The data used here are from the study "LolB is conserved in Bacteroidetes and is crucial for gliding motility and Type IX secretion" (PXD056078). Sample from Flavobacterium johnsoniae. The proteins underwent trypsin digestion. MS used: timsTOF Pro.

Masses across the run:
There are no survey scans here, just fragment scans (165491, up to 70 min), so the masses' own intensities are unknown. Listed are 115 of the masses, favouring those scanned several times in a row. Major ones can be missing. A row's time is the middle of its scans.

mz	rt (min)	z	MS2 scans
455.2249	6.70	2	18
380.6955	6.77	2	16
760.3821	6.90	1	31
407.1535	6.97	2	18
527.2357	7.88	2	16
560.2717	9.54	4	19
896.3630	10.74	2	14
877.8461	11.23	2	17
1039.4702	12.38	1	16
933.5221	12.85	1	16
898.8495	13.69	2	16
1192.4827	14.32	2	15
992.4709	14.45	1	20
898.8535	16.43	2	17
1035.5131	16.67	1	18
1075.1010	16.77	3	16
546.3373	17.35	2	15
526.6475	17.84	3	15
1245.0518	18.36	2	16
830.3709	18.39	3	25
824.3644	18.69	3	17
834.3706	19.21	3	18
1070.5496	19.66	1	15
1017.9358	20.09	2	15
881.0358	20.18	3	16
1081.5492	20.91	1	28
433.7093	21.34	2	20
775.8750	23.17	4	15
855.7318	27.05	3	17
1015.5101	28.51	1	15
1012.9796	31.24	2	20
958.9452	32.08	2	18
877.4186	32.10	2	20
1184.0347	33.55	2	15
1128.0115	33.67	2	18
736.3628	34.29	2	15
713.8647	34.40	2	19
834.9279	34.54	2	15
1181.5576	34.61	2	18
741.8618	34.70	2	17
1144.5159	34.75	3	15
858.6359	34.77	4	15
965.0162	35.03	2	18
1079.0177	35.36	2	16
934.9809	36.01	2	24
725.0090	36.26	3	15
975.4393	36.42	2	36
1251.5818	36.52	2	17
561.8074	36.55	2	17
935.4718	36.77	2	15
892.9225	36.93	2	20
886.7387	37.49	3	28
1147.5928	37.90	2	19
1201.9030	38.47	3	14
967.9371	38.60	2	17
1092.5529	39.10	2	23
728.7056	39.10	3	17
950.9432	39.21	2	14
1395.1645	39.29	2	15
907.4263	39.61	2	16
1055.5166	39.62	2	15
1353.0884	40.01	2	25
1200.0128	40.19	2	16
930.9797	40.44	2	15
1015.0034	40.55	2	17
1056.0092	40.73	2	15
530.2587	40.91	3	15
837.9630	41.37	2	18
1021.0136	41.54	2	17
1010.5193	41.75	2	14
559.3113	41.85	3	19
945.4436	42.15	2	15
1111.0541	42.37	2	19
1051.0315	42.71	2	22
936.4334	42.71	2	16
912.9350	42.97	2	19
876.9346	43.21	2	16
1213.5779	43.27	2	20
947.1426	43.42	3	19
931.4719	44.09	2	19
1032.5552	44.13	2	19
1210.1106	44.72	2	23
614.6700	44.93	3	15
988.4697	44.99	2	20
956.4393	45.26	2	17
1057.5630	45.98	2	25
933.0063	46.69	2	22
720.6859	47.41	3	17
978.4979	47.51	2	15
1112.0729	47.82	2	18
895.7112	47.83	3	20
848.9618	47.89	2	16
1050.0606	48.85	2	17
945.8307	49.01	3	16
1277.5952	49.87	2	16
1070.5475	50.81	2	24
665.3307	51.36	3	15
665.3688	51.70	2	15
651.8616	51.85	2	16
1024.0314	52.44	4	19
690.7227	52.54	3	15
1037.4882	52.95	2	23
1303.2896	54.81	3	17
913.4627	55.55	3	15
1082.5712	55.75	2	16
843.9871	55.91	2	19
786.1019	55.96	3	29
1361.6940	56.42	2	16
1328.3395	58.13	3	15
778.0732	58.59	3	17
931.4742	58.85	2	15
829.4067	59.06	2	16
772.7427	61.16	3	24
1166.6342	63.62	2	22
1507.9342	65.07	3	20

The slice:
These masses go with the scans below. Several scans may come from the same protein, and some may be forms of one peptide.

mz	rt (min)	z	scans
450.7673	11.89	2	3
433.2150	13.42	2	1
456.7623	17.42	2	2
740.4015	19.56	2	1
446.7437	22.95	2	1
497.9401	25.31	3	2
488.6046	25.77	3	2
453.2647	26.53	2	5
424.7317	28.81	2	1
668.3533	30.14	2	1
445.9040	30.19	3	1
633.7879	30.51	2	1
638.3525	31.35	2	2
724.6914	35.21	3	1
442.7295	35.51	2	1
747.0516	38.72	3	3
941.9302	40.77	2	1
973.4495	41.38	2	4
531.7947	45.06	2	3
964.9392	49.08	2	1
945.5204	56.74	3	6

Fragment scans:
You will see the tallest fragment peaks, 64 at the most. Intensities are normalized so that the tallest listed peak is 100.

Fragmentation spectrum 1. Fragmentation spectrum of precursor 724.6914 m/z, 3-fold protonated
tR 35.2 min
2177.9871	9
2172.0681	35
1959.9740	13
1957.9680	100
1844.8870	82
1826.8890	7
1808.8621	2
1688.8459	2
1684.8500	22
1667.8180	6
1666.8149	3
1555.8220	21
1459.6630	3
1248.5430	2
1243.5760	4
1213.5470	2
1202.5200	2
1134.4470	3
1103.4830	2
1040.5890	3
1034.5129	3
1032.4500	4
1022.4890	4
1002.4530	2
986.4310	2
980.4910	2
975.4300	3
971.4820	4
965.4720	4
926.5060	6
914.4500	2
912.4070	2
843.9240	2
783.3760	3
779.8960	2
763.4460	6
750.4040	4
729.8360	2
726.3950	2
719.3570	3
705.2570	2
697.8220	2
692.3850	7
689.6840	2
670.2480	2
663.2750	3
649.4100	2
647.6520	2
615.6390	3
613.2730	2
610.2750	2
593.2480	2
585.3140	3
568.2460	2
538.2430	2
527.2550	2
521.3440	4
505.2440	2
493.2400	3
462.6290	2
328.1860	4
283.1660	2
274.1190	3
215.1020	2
Best hit: DVLC(cam)EGDDKTLYNQVFKK - 99%
From: Lysine--tRNA ligase (lysS, A0A1M6S5N8)
Assigned peaks: 215.1020 -> b2, 328.1860 -> b3, 505.2440 -> int. YNQV, 521.3440 -> y4, 649.4100 -> y5, 692.3850 -> y11^2+, 763.4460 -> y6, 926.5060 -> y7, 1555.8220 -> y13, 1667.8180 -> y14-NH3, 1684.8500 -> y14, 1826.8890 -> y15-H2O, 1844.8870 -> y15, 1957.9680 -> y16, 2172.0681 -> prec

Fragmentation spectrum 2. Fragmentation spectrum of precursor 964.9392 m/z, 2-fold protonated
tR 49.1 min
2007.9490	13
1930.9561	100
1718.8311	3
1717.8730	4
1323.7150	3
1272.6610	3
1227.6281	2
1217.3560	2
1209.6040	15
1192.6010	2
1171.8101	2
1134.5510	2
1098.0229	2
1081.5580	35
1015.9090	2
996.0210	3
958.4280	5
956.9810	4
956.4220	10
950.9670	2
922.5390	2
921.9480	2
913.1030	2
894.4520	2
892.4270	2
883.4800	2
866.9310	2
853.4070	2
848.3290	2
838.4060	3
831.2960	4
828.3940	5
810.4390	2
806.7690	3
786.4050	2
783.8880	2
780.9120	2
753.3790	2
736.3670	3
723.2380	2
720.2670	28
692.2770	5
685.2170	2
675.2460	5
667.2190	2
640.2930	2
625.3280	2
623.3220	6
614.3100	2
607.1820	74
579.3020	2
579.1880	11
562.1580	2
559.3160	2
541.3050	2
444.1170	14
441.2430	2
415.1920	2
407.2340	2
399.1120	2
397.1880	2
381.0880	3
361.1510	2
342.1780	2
Best hit: C(pyrocam)EGNYIQPTFITDYPK - 35%
From: Lysine--tRNA ligase (lysS, A0A1M6S5N8), if the peptide is right
Assigned peaks: 407.2340 -> y3, 444.1170 -> b4, 579.1880 -> a5, 607.1820 -> b5, 692.2770 -> a6, 720.2670 -> b6, 831.2960 -> b7-NH3, 848.3290 -> b7, 956.4220 -> prec-NH3^2+, 1081.5580 -> y9, 1192.6010 -> y10-NH3, 1209.6040 -> y10

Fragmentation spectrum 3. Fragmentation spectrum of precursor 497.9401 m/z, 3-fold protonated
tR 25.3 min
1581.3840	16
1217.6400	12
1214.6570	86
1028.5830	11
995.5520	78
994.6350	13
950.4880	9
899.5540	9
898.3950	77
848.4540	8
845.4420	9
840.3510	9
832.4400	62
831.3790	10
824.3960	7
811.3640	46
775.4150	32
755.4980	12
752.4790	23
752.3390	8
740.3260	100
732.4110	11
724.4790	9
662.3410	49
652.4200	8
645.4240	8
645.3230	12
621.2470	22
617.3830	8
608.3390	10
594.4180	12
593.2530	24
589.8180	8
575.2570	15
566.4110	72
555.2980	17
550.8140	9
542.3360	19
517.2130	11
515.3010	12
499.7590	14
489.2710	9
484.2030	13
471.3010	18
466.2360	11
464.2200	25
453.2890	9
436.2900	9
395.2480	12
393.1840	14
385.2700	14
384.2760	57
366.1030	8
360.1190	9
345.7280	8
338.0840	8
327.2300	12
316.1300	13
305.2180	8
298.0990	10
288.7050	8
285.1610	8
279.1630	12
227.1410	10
Best hit: RVKPISAFEADMK - 99%
From: Basic amino acid/polyamine antiporter, APA family (SAMN05444388_11360, A0A1M5U9L9)
Assigned peaks: 288.7050 -> b5-H2O^2+, 384.2760 -> b3, 393.1840 -> y3, 464.2200 -> y4, 566.4110 -> a5, 575.2570 -> y5-H2O, 593.2530 -> y5, 594.4180 -> b5, 645.3230 -> int. PISAFE, 740.3260 -> y6, 752.4790 -> b7, 811.3640 -> y7, 898.3950 -> y8, 899.5540 -> b8, 1028.5830 -> b9, 1214.6570 -> b11

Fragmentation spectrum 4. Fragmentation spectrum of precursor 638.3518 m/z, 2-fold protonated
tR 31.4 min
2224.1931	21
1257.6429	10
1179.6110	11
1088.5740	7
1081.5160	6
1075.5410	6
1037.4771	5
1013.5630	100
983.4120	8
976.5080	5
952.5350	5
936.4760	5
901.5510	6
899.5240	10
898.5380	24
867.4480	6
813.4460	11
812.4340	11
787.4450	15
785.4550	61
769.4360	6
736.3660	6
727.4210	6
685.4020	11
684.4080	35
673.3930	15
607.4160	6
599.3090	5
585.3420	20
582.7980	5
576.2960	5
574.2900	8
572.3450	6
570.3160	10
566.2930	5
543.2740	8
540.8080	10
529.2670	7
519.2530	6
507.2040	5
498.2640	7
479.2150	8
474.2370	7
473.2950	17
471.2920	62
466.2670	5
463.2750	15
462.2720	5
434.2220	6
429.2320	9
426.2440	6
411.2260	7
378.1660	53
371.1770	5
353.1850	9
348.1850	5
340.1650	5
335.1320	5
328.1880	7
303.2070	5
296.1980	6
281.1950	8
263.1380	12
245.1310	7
Best hit: YVDLTVNPQVK - 99%
From: Lysine--tRNA ligase (lysS, A0A1M6S5N8)
Assigned peaks: 245.1310 -> b2-H2O, 263.1380 -> b2, 328.1880 -> int. VDL, 340.1650 -> int. NPQ, 378.1660 -> b3, 429.2320 -> int. VDLT, 471.2920 -> y4, 574.2900 -> b5-H2O, 585.3420 -> y5, 684.4080 -> y6, 785.4550 -> y7, 898.5380 -> y8, 1013.5630 -> y9

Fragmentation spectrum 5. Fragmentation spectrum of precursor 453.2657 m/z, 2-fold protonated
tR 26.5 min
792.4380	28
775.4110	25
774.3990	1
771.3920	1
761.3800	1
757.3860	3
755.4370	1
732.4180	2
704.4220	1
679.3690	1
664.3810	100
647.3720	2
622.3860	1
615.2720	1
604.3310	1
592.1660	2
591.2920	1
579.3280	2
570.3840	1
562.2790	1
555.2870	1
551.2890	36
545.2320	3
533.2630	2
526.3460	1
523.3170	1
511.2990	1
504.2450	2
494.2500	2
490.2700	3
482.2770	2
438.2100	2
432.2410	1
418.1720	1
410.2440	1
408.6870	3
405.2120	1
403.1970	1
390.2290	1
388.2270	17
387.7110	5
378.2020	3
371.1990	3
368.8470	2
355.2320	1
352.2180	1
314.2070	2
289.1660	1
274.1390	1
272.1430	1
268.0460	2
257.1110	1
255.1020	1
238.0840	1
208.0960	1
Best hit: IQLYVNR - 99%
From: Lysine--tRNA ligase (lysS, A0A1M6S5N8)
Assigned peaks: 289.1660 -> y2, 355.2320 -> b3, 371.1990 -> y3-NH3, 388.2270 -> y3, 405.2120 -> int. QLY, 551.2890 -> y4, 664.3810 -> y5, 775.4110 -> y6-NH3, 792.4380 -> y6

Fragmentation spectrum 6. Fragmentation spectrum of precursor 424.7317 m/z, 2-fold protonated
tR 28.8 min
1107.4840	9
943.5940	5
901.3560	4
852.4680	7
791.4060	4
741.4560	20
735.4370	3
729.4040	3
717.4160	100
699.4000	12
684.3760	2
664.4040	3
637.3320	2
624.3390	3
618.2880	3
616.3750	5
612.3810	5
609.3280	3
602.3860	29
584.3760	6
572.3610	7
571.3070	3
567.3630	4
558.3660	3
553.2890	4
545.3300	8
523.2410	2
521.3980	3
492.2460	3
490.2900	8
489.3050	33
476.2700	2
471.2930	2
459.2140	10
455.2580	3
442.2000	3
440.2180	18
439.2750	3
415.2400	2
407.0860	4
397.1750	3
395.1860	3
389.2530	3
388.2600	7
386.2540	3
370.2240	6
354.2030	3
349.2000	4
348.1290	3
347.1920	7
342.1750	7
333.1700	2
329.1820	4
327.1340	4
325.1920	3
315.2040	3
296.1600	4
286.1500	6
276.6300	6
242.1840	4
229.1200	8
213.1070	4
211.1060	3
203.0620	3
Best hit: MDLTQLK - 95%
From: Lysine--tRNA ligase (lysS, A0A1M6S5N8)
Assigned peaks: 229.1200 -> int. DL, 242.1840 -> y2-H2O, 388.2600 -> y3, 471.2930 -> y4-H2O, 489.3050 -> y4, 584.3760 -> y5-H2O, 602.3860 -> y5, 699.4000 -> y6-H2O, 717.4160 -> y6

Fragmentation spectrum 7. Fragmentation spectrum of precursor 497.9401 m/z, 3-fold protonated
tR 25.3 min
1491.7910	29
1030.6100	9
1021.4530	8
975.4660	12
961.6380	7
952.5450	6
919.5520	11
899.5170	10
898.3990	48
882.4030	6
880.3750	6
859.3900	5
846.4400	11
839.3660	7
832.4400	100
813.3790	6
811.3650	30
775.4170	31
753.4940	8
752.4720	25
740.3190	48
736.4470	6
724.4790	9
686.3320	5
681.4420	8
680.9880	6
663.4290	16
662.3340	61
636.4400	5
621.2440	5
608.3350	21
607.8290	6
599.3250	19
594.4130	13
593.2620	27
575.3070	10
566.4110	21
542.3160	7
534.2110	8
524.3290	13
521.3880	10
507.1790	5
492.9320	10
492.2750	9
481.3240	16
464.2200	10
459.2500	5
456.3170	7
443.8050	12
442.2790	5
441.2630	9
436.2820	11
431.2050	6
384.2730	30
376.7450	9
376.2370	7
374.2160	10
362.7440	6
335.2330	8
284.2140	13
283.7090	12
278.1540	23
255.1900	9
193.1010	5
The same precursor as scan 3 and at about the same time. The peaks in common include scan 3's b3, b5, b7, y4, y5, y6, y7 and y8.
Best hit: RVKPISAFEADMK - 99%
From: Basic amino acid/polyamine antiporter, APA family (SAMN05444388_11360, A0A1M5U9L9)
Assigned peaks: 278.1540 -> y2, 376.7450 -> b7^2+, 384.2730 -> b3, 441.2630 -> b8-H2O^2+, 464.2200 -> y4, 481.3240 -> b4, 566.4110 -> a5, 593.2620 -> y5, 594.4130 -> b5, 599.3250 -> b11-NH3^2+, 607.8290 -> b11^2+, 663.4290 -> b6-H2O, 681.4420 -> b6, 724.4790 -> a7, 740.3190 -> y6, 752.4720 -> b7, 811.3650 -> y7, 880.3750 -> y8-H2O, 898.3990 -> y8

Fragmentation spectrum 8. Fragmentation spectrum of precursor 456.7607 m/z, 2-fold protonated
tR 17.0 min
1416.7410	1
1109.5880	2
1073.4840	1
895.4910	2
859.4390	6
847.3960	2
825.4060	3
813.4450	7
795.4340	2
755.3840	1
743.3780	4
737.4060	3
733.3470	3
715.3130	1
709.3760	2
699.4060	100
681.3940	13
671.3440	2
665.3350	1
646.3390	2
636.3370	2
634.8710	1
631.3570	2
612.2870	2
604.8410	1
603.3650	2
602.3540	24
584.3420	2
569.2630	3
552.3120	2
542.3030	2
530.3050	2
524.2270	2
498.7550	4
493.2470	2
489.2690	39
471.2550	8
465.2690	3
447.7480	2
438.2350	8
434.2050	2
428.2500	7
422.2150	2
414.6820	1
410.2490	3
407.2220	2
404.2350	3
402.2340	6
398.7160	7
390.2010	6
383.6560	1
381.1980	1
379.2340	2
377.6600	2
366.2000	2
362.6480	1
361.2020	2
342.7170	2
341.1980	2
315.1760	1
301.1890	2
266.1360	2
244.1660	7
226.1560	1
Best hit: VNPISGTPK - 99%
From: Basic amino acid/polyamine antiporter, APA family (SAMN05444388_11360, A0A1M5U9L9)
Assigned peaks: 226.1560 -> y2-H2O, 244.1660 -> y2, 341.1980 -> y7-H2O^2+, 398.7160 -> y8-NH3^2+, 402.2340 -> y4, 407.2220 -> y8^2+, 447.7480 -> prec-H2O^2+, 471.2550 -> y5-H2O, 489.2690 -> y5, 584.3420 -> y6-H2O, 602.3540 -> y6, 681.3940 -> y7-H2O, 699.4060 -> y7, 795.4340 -> y8-H2O, 813.4450 -> y8

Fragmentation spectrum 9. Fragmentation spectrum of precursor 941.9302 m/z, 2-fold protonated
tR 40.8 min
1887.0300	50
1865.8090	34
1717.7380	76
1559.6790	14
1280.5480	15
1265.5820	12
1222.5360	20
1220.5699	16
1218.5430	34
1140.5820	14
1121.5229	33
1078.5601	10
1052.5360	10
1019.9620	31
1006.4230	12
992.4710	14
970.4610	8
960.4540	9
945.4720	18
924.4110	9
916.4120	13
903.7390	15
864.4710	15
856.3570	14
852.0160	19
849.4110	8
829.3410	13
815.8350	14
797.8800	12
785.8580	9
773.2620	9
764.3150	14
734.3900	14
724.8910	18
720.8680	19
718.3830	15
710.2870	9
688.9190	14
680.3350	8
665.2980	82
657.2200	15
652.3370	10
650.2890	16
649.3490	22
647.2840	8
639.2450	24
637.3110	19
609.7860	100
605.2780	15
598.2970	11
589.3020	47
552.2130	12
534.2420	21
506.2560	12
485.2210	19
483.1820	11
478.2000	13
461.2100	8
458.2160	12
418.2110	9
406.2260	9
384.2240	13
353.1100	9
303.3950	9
Best hit: ALEYGMPPTSGMGIGMDR - 60%
From: Lysine--tRNA ligase (lysS, A0A1M6S5N8), if the peptide is right
Assigned peaks: 478.2000 -> y4, 609.7860 -> y12^2+, 647.2840 -> b6-H2O, 665.2980 -> b6, 960.4540 -> b9, 1121.5229 -> y11, 1218.5430 -> y12

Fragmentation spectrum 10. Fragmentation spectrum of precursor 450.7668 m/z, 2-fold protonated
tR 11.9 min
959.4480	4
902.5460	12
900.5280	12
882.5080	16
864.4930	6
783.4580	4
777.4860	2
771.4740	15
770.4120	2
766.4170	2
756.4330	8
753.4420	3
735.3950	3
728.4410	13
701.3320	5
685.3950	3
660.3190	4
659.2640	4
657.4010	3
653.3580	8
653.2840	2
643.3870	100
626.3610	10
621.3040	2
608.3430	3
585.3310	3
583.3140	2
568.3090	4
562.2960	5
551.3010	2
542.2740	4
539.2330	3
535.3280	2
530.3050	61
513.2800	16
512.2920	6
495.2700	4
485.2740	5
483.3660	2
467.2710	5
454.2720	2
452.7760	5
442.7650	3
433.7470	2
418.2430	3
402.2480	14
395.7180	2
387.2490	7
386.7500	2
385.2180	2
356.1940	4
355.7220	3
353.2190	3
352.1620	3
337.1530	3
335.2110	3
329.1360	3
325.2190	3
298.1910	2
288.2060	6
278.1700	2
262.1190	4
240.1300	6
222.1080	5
Best hit: EKLQNLR - 80%; EKLQNIR - 15%
The I/L forms fit the peaks equally well.
From: Lysine--tRNA ligase (lysS, A0A1M6S5N8)
Assigned peaks, assuming the first: 240.1300 -> b2-H2O, 288.2060 -> y2, 353.2190 -> b3-H2O, 356.1940 -> int. LQN, 385.2180 -> y3-NH3, 402.2480 -> y3, 512.2920 -> y4-H2O, 513.2800 -> y4-NH3, 530.3050 -> y4, 626.3610 -> y5-NH3, 643.3870 -> y5, 771.4740 -> y6, 900.5280 -> prec

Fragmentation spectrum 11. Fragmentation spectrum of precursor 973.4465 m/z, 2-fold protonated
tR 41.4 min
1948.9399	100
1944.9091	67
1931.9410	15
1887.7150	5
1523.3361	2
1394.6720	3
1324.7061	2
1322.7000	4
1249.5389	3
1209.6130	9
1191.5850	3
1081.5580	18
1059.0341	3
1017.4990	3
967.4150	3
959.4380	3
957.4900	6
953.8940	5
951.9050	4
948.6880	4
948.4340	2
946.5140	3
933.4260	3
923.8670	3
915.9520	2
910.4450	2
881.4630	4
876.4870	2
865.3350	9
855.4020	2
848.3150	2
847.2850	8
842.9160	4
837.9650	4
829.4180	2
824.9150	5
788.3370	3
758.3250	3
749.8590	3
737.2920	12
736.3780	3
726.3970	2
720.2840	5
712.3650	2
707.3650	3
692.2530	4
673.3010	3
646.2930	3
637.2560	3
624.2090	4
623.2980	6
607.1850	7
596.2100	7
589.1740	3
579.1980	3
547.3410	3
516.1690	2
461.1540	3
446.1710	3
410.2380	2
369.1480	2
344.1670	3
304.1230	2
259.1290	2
Best hit: C(cam)EGNYIQPTFITDYPK - 90%
From: Lysine--tRNA ligase (lysS, A0A1M6S5N8)
Assigned peaks: 596.2100 -> a5, 607.1850 -> b5-NH3, 623.2980 -> y5, 624.2090 -> b5, 736.3780 -> y6, 737.2920 -> b6, 848.3150 -> b7-NH3, 1081.5580 -> y9, 1209.6130 -> y10, 1322.7000 -> y11

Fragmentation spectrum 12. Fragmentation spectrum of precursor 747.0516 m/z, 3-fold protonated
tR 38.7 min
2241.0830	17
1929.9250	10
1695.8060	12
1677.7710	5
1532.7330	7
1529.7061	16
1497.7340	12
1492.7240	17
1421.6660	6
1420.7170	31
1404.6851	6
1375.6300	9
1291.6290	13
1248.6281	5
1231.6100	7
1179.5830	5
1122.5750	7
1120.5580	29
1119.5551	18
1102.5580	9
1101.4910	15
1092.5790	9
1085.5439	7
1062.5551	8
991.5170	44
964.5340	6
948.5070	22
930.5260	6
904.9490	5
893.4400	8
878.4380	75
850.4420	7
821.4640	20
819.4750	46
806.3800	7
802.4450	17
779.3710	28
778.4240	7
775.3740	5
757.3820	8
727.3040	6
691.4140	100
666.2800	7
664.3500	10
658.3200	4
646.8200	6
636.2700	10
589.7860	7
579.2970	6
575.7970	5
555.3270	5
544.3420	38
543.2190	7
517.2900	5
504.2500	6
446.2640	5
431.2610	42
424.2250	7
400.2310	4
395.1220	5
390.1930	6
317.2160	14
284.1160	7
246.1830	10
Best hit: none found

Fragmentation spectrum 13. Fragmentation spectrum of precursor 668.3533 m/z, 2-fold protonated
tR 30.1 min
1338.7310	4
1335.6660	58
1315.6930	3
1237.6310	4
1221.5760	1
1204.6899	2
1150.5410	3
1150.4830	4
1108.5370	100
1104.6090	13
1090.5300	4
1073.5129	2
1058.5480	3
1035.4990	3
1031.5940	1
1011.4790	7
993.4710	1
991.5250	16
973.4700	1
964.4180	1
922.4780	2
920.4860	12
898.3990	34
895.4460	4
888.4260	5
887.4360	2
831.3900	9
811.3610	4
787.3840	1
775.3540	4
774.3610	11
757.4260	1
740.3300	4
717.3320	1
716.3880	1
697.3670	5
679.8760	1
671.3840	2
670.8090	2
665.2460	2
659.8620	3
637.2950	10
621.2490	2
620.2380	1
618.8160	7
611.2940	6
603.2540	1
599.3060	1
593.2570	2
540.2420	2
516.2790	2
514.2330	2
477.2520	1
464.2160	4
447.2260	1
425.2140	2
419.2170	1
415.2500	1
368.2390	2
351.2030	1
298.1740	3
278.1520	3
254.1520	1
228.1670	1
Against scan 3, the neutral mass is about 156.11 Da lighter. Shared peaks include that scan's y4, y5, y6, y7 and y8. Moved by the same mass: that scan's b3 to 228.1670 (b2 here), b11 to 1058.5480 (b10 here).
Best hit: VKPISAFEADMK - 99%
From: Basic amino acid/polyamine antiporter, APA family (SAMN05444388_11360, A0A1M5U9L9)
Assigned peaks: 228.1670 -> b2, 278.1520 -> y2, 298.1740 -> int. PIS, 464.2160 -> y4, 516.2790 -> int. PISAF, 593.2570 -> y5, 618.8160 -> y11^2+, 740.3300 -> y6, 811.3610 -> y7, 898.3990 -> y8, 993.4710 -> y9-H2O, 1011.4790 -> y9, 1058.5480 -> b10, 1090.5300 -> y10-H2O, 1108.5370 -> y10
Looks chimeric with: IADFIHPDYSR (2+, m/z 667.33): 425.2140 -> y3, 540.2420 -> y4, 637.2950 -> y5, 697.3670 -> b6, 887.4360 -> y7

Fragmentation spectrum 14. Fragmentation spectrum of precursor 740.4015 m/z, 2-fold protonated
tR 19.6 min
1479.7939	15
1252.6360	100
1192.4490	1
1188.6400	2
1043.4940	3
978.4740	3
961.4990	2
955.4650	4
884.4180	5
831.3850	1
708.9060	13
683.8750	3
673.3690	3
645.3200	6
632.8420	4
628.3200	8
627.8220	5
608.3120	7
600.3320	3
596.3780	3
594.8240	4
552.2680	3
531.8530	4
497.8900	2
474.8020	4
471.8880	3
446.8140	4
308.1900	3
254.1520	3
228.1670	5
Relative to scan 13, the neutral mass is about 144.10 Da heavier. The peaks in common include that scan's b2. Shifted by that mass: that scan's y4 to 608.3120 (y5 here), y6 to 884.4180 (y7 here), y7 to 955.4650 (y8 here), y10 to 1252.6360 (y11 here).
Best hit: VKPISAFEADM(ox)KK - 90%
From: Basic amino acid/polyamine antiporter, APA family (SAMN05444388_11360, A0A1M5U9L9)
Assigned peaks: 228.1670 -> b2, 596.3780 -> b6, 608.3120 -> y5, 884.4180 -> y7, 955.4650 -> y8, 1188.6400 -> y11-CH4SO, 1252.6360 -> y11, 1479.7939 -> prec

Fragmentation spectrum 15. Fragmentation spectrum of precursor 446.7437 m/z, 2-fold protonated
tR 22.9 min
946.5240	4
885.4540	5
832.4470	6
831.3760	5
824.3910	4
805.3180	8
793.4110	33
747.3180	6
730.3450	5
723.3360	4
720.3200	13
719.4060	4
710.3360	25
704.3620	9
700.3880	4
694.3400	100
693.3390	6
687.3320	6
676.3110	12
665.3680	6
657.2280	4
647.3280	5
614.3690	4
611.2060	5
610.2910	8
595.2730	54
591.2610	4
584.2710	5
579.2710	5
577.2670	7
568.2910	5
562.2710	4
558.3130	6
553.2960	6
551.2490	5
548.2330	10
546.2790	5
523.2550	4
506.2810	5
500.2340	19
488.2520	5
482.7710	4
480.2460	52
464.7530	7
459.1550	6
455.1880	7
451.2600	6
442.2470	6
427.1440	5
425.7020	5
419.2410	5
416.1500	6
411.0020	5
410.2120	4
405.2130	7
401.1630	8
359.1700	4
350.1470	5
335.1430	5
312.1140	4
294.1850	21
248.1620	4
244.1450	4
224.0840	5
Best hit: VVVDGEFK - 99%
From: Lysine--tRNA ligase (lysS, A0A1M6S5N8)
Assigned peaks: 294.1850 -> y2, 405.2130 -> y3-H2O, 480.2460 -> y4, 577.2670 -> y5-H2O, 595.2730 -> y5, 694.3400 -> y6, 793.4110 -> y7

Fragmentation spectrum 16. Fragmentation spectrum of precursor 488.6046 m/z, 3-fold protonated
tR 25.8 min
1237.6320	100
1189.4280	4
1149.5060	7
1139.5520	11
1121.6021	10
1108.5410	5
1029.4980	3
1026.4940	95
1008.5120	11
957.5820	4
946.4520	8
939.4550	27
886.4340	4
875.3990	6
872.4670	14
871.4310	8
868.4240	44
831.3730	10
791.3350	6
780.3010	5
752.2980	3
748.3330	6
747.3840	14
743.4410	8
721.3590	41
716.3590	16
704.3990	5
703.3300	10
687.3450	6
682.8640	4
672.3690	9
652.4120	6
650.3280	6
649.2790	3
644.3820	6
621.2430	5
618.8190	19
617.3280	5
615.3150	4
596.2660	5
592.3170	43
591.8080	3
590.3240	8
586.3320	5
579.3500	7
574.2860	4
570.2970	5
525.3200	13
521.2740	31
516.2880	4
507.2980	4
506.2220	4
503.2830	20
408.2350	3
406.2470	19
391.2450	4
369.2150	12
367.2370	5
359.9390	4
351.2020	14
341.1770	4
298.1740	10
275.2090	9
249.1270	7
Against scan 14, the neutral mass is about 16.00 Da lighter. Shifted by that mass: scan 14's y5 to 592.3170, y7 to 868.4240, y8 to 939.4550.
Best hit: VKPISAFEADMKK - 99%
From: Basic amino acid/polyamine antiporter, APA family (SAMN05444388_11360, A0A1M5U9L9)
Assigned peaks: 275.2090 -> y2, 298.1740 -> int. PIS, 369.2150 -> int. PISA, 406.2470 -> y3, 521.2740 -> y4, 570.2970 -> y10^2+, 579.3500 -> b6-NH3, 592.3170 -> y5, 618.8190 -> y11^2+, 682.8640 -> y12^2+, 721.3590 -> y6, 743.4410 -> b7, 868.4240 -> y7, 939.4550 -> y8, 1026.4940 -> y9

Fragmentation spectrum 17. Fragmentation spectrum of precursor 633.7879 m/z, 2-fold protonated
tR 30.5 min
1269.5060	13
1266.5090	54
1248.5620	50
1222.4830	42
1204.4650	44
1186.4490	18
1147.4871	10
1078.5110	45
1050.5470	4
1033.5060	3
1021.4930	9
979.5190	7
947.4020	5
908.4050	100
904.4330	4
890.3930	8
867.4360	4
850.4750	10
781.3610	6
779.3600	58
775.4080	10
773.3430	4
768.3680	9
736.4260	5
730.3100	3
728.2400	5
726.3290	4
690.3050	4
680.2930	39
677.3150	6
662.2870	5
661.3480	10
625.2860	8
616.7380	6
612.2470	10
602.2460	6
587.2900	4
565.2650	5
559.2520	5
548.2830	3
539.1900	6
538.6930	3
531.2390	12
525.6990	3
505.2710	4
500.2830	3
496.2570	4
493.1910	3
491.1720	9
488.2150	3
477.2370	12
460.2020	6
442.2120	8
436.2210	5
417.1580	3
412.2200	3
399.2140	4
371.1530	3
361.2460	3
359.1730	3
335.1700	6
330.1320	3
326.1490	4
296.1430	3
Best hit: GMGIEVDETMGK - 99%
From: Lysine--tRNA ligase (lysS, A0A1M6S5N8)
Assigned peaks: 335.1700 -> y3, 359.1730 -> b4, 436.2210 -> y4, 488.2150 -> b5, 531.2390 -> y10-NH3^2+, 565.2650 -> y5, 587.2900 -> b6, 625.2860 -> prec-NH3^2+, 662.2870 -> y6-H2O, 680.2930 -> y6, 779.3600 -> y7, 890.3930 -> y8-H2O, 908.4050 -> y8, 1021.4930 -> y9, 1078.5110 -> y10

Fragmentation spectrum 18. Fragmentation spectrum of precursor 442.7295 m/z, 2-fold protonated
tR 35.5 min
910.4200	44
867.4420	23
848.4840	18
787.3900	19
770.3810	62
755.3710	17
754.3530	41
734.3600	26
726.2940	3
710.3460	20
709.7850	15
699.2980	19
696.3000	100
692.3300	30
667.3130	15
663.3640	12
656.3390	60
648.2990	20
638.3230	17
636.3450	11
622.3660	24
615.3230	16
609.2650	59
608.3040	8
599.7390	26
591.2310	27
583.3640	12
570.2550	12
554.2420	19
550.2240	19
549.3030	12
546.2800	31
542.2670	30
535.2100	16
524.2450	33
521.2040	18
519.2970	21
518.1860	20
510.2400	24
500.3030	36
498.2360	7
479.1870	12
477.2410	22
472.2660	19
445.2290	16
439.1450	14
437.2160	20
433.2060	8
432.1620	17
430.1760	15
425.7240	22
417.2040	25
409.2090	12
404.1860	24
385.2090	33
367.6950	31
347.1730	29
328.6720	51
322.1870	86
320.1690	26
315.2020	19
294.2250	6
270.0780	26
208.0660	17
Best hit: no reliable match

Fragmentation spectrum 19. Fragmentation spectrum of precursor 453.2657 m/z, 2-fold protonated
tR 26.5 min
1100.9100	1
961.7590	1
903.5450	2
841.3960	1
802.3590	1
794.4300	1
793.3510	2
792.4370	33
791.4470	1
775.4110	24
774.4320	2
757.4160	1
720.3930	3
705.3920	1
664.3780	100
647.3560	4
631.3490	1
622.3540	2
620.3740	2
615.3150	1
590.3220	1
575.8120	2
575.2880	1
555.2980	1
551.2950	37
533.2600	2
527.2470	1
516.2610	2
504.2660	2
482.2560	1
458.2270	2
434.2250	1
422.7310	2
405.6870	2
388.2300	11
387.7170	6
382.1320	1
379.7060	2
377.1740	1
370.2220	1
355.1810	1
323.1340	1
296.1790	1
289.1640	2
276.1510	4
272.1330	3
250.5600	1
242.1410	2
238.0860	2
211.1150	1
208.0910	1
Same precursor as scan 5 and at about the same time. Shared peaks include that scan's y2, y3, y4, y5 and y6.
Best hit: IQLYVNR - 99%
From: Lysine--tRNA ligase (lysS, A0A1M6S5N8)
Assigned peaks: 272.1330 -> y2-NH3, 276.1510 -> y4^2+, 289.1640 -> y2, 370.2220 -> y3-H2O, 388.2300 -> y3, 551.2950 -> y4, 647.3560 -> y5-NH3, 664.3780 -> y5, 775.4110 -> y6-NH3, 792.4370 -> y6

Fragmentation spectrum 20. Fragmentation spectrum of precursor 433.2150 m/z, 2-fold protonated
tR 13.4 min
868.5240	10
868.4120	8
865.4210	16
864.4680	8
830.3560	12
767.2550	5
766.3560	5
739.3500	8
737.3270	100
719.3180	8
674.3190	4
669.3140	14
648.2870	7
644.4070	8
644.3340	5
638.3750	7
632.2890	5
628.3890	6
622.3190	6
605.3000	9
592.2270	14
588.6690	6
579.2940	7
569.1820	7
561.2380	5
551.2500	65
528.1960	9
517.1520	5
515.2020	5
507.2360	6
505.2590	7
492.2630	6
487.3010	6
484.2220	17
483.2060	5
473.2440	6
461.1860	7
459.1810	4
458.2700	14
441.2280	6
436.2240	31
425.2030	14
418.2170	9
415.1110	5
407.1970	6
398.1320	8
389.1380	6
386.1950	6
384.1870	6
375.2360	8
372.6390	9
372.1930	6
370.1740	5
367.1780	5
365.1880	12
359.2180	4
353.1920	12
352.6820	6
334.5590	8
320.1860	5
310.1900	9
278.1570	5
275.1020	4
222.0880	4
Best hit: KWDASMK - 99%
From: Lysine--tRNA ligase (lysS, A0A1M6S5N8)
Assigned peaks: 278.1570 -> y2, 365.1880 -> y3, 418.2170 -> y4-H2O, 436.2240 -> y4, 484.2220 -> b4-NH3, 551.2500 -> y5, 719.3180 -> b6, 737.3270 -> y6, 865.4210 -> prec

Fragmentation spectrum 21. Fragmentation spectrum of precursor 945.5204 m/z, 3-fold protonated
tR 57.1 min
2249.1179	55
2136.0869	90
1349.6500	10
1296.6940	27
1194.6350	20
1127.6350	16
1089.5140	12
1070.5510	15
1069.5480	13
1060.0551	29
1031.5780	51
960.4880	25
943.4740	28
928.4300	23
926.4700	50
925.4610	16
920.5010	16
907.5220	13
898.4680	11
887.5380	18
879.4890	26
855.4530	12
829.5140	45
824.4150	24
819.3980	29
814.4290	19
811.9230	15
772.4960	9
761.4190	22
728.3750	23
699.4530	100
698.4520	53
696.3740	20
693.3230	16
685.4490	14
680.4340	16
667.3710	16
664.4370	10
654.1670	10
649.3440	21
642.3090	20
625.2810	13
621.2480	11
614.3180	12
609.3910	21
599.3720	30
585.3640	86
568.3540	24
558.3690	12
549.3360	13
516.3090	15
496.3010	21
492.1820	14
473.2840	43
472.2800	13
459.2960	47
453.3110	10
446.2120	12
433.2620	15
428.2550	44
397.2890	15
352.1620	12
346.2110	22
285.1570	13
Best hit: unassigned
Several fragments fit a peptide of similar m/z: LVTSALIPNTDITSLTYSNGSLIIGAAK (3+, m/z 945.19): 346.2110 -> y4, 459.2960 -> y5, 472.2800 -> b5, 585.3640 -> b6, 772.4960 -> y8, 829.5140 -> y9

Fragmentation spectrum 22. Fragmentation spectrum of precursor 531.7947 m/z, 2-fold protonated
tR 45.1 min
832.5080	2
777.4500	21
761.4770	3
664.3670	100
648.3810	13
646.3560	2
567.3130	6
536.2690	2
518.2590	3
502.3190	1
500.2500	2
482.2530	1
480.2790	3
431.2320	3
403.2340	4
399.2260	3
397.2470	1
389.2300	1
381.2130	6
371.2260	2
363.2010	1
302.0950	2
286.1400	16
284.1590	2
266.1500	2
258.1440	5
Best hit: DGLIPSVFSK - 99%
From: Basic amino acid/polyamine antiporter, APA family (SAMN05444388_11360, A0A1M5U9L9)
Assigned peaks: 258.1440 -> a3, 284.1590 -> y5^2+, 286.1400 -> b3, 363.2010 -> y3-H2O, 371.2260 -> a4, 381.2130 -> y3, 389.2300 -> y7^2+, 397.2470 -> int. IPSV, 399.2260 -> b4, 431.2320 -> int. PSVF, 480.2790 -> y4, 518.2590 -> int. PSVFS, 567.3130 -> y5, 646.3560 -> y6-H2O, 664.3670 -> y6, 777.4500 -> y7

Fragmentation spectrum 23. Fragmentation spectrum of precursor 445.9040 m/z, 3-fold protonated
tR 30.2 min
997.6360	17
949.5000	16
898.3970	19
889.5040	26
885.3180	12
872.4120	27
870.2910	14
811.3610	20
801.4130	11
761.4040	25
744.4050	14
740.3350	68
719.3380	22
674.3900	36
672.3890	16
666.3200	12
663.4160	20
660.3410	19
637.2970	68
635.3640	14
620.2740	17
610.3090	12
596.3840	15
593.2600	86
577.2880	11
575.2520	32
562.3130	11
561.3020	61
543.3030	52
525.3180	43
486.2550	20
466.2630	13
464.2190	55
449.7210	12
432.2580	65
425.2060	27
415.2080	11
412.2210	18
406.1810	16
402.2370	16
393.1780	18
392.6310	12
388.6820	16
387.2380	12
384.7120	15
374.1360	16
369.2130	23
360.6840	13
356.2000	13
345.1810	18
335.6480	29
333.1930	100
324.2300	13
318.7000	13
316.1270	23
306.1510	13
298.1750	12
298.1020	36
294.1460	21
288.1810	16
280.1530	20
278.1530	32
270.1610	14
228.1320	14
Same neutral mass as scan 13, at another charge and at about the same time. Recurring here: that scan's y2, y4, y5, y6, y7 and y8.
Best hit: VKPISAFEADMK - 99%
From: Basic amino acid/polyamine antiporter, APA family (SAMN05444388_11360, A0A1M5U9L9)
Assigned peaks: 278.1530 -> y2, 298.1750 -> int. PIS, 369.2130 -> int. PISA, 393.1780 -> y3, 406.1810 -> y7^2+, 464.2190 -> y4, 575.2520 -> y5-H2O, 593.2600 -> y5, 596.3840 -> b6, 610.3090 -> y11-NH3^2+, 740.3350 -> y6, 811.3610 -> y7, 898.3970 -> y8

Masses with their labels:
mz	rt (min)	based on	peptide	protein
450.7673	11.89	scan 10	EKLQNLR (I or L uncertain)	lysS
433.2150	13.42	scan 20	KWDASMK	lysS
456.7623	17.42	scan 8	VNPISGTPK	Basic amino acid/polyamine antiporter, APA family (A0A1M5U9L9)
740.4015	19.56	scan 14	VKPISAFEADM(ox)KK	Basic amino acid/polyamine antiporter, APA family (A0A1M5U9L9)
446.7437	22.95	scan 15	VVVDGEFK	lysS
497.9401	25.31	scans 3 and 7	RVKPISAFEADMK	Basic amino acid/polyamine antiporter, APA family (A0A1M5U9L9)
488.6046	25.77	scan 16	VKPISAFEADMKK	Basic amino acid/polyamine antiporter, APA family (A0A1M5U9L9)
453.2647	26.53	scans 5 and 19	IQLYVNR	lysS
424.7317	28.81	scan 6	MDLTQLK	lysS
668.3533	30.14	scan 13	VKPISAFEADMK	Basic amino acid/polyamine antiporter, APA family (A0A1M5U9L9)
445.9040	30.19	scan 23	VKPISAFEADMK	Basic amino acid/polyamine antiporter, APA family (A0A1M5U9L9)
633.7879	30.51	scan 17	GMGIEVDETMGK	lysS
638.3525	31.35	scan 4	YVDLTVNPQVK	lysS
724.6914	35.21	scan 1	DVLC(cam)EGDDKTLYNQVFKK	lysS
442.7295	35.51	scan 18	unknown	-
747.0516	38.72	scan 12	unknown	-
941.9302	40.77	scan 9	ALEYGMPPTSGMGIGMDR (uncertain)	lysS, if the peptide is right
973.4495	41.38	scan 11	C(cam)EGNYIQPTFITDYPK	lysS
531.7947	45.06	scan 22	DGLIPSVFSK	Basic amino acid/polyamine antiporter, APA family (A0A1M5U9L9)
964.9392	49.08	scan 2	C(pyrocam)EGNYIQPTFITDYPK (only a guess)	lysS, if the peptide is right
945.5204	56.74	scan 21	unknown	-

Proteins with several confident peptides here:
- Scans 1, 4, 5, 6, 10, 11, 15, 17, 19 and 20: 9 peptides of Lysine--tRNA ligase (lysS, A0A1M6S5N8). These scans cover residues 12-18, 76-100, 165-175, 349-360, 372-387, 523-529, 538-544 and 554-561 of its 567 residues. Scans 2 and 9 may belong here too.
- Scans 3, 7, 8, 13, 14, 16, 22 and 23: 5 peptides of Basic amino acid/polyamine antiporter, APA family (SAMN05444388_11360, A0A1M5U9L9). These scans cover residues 5-18 and 357-375 of its 489 residues.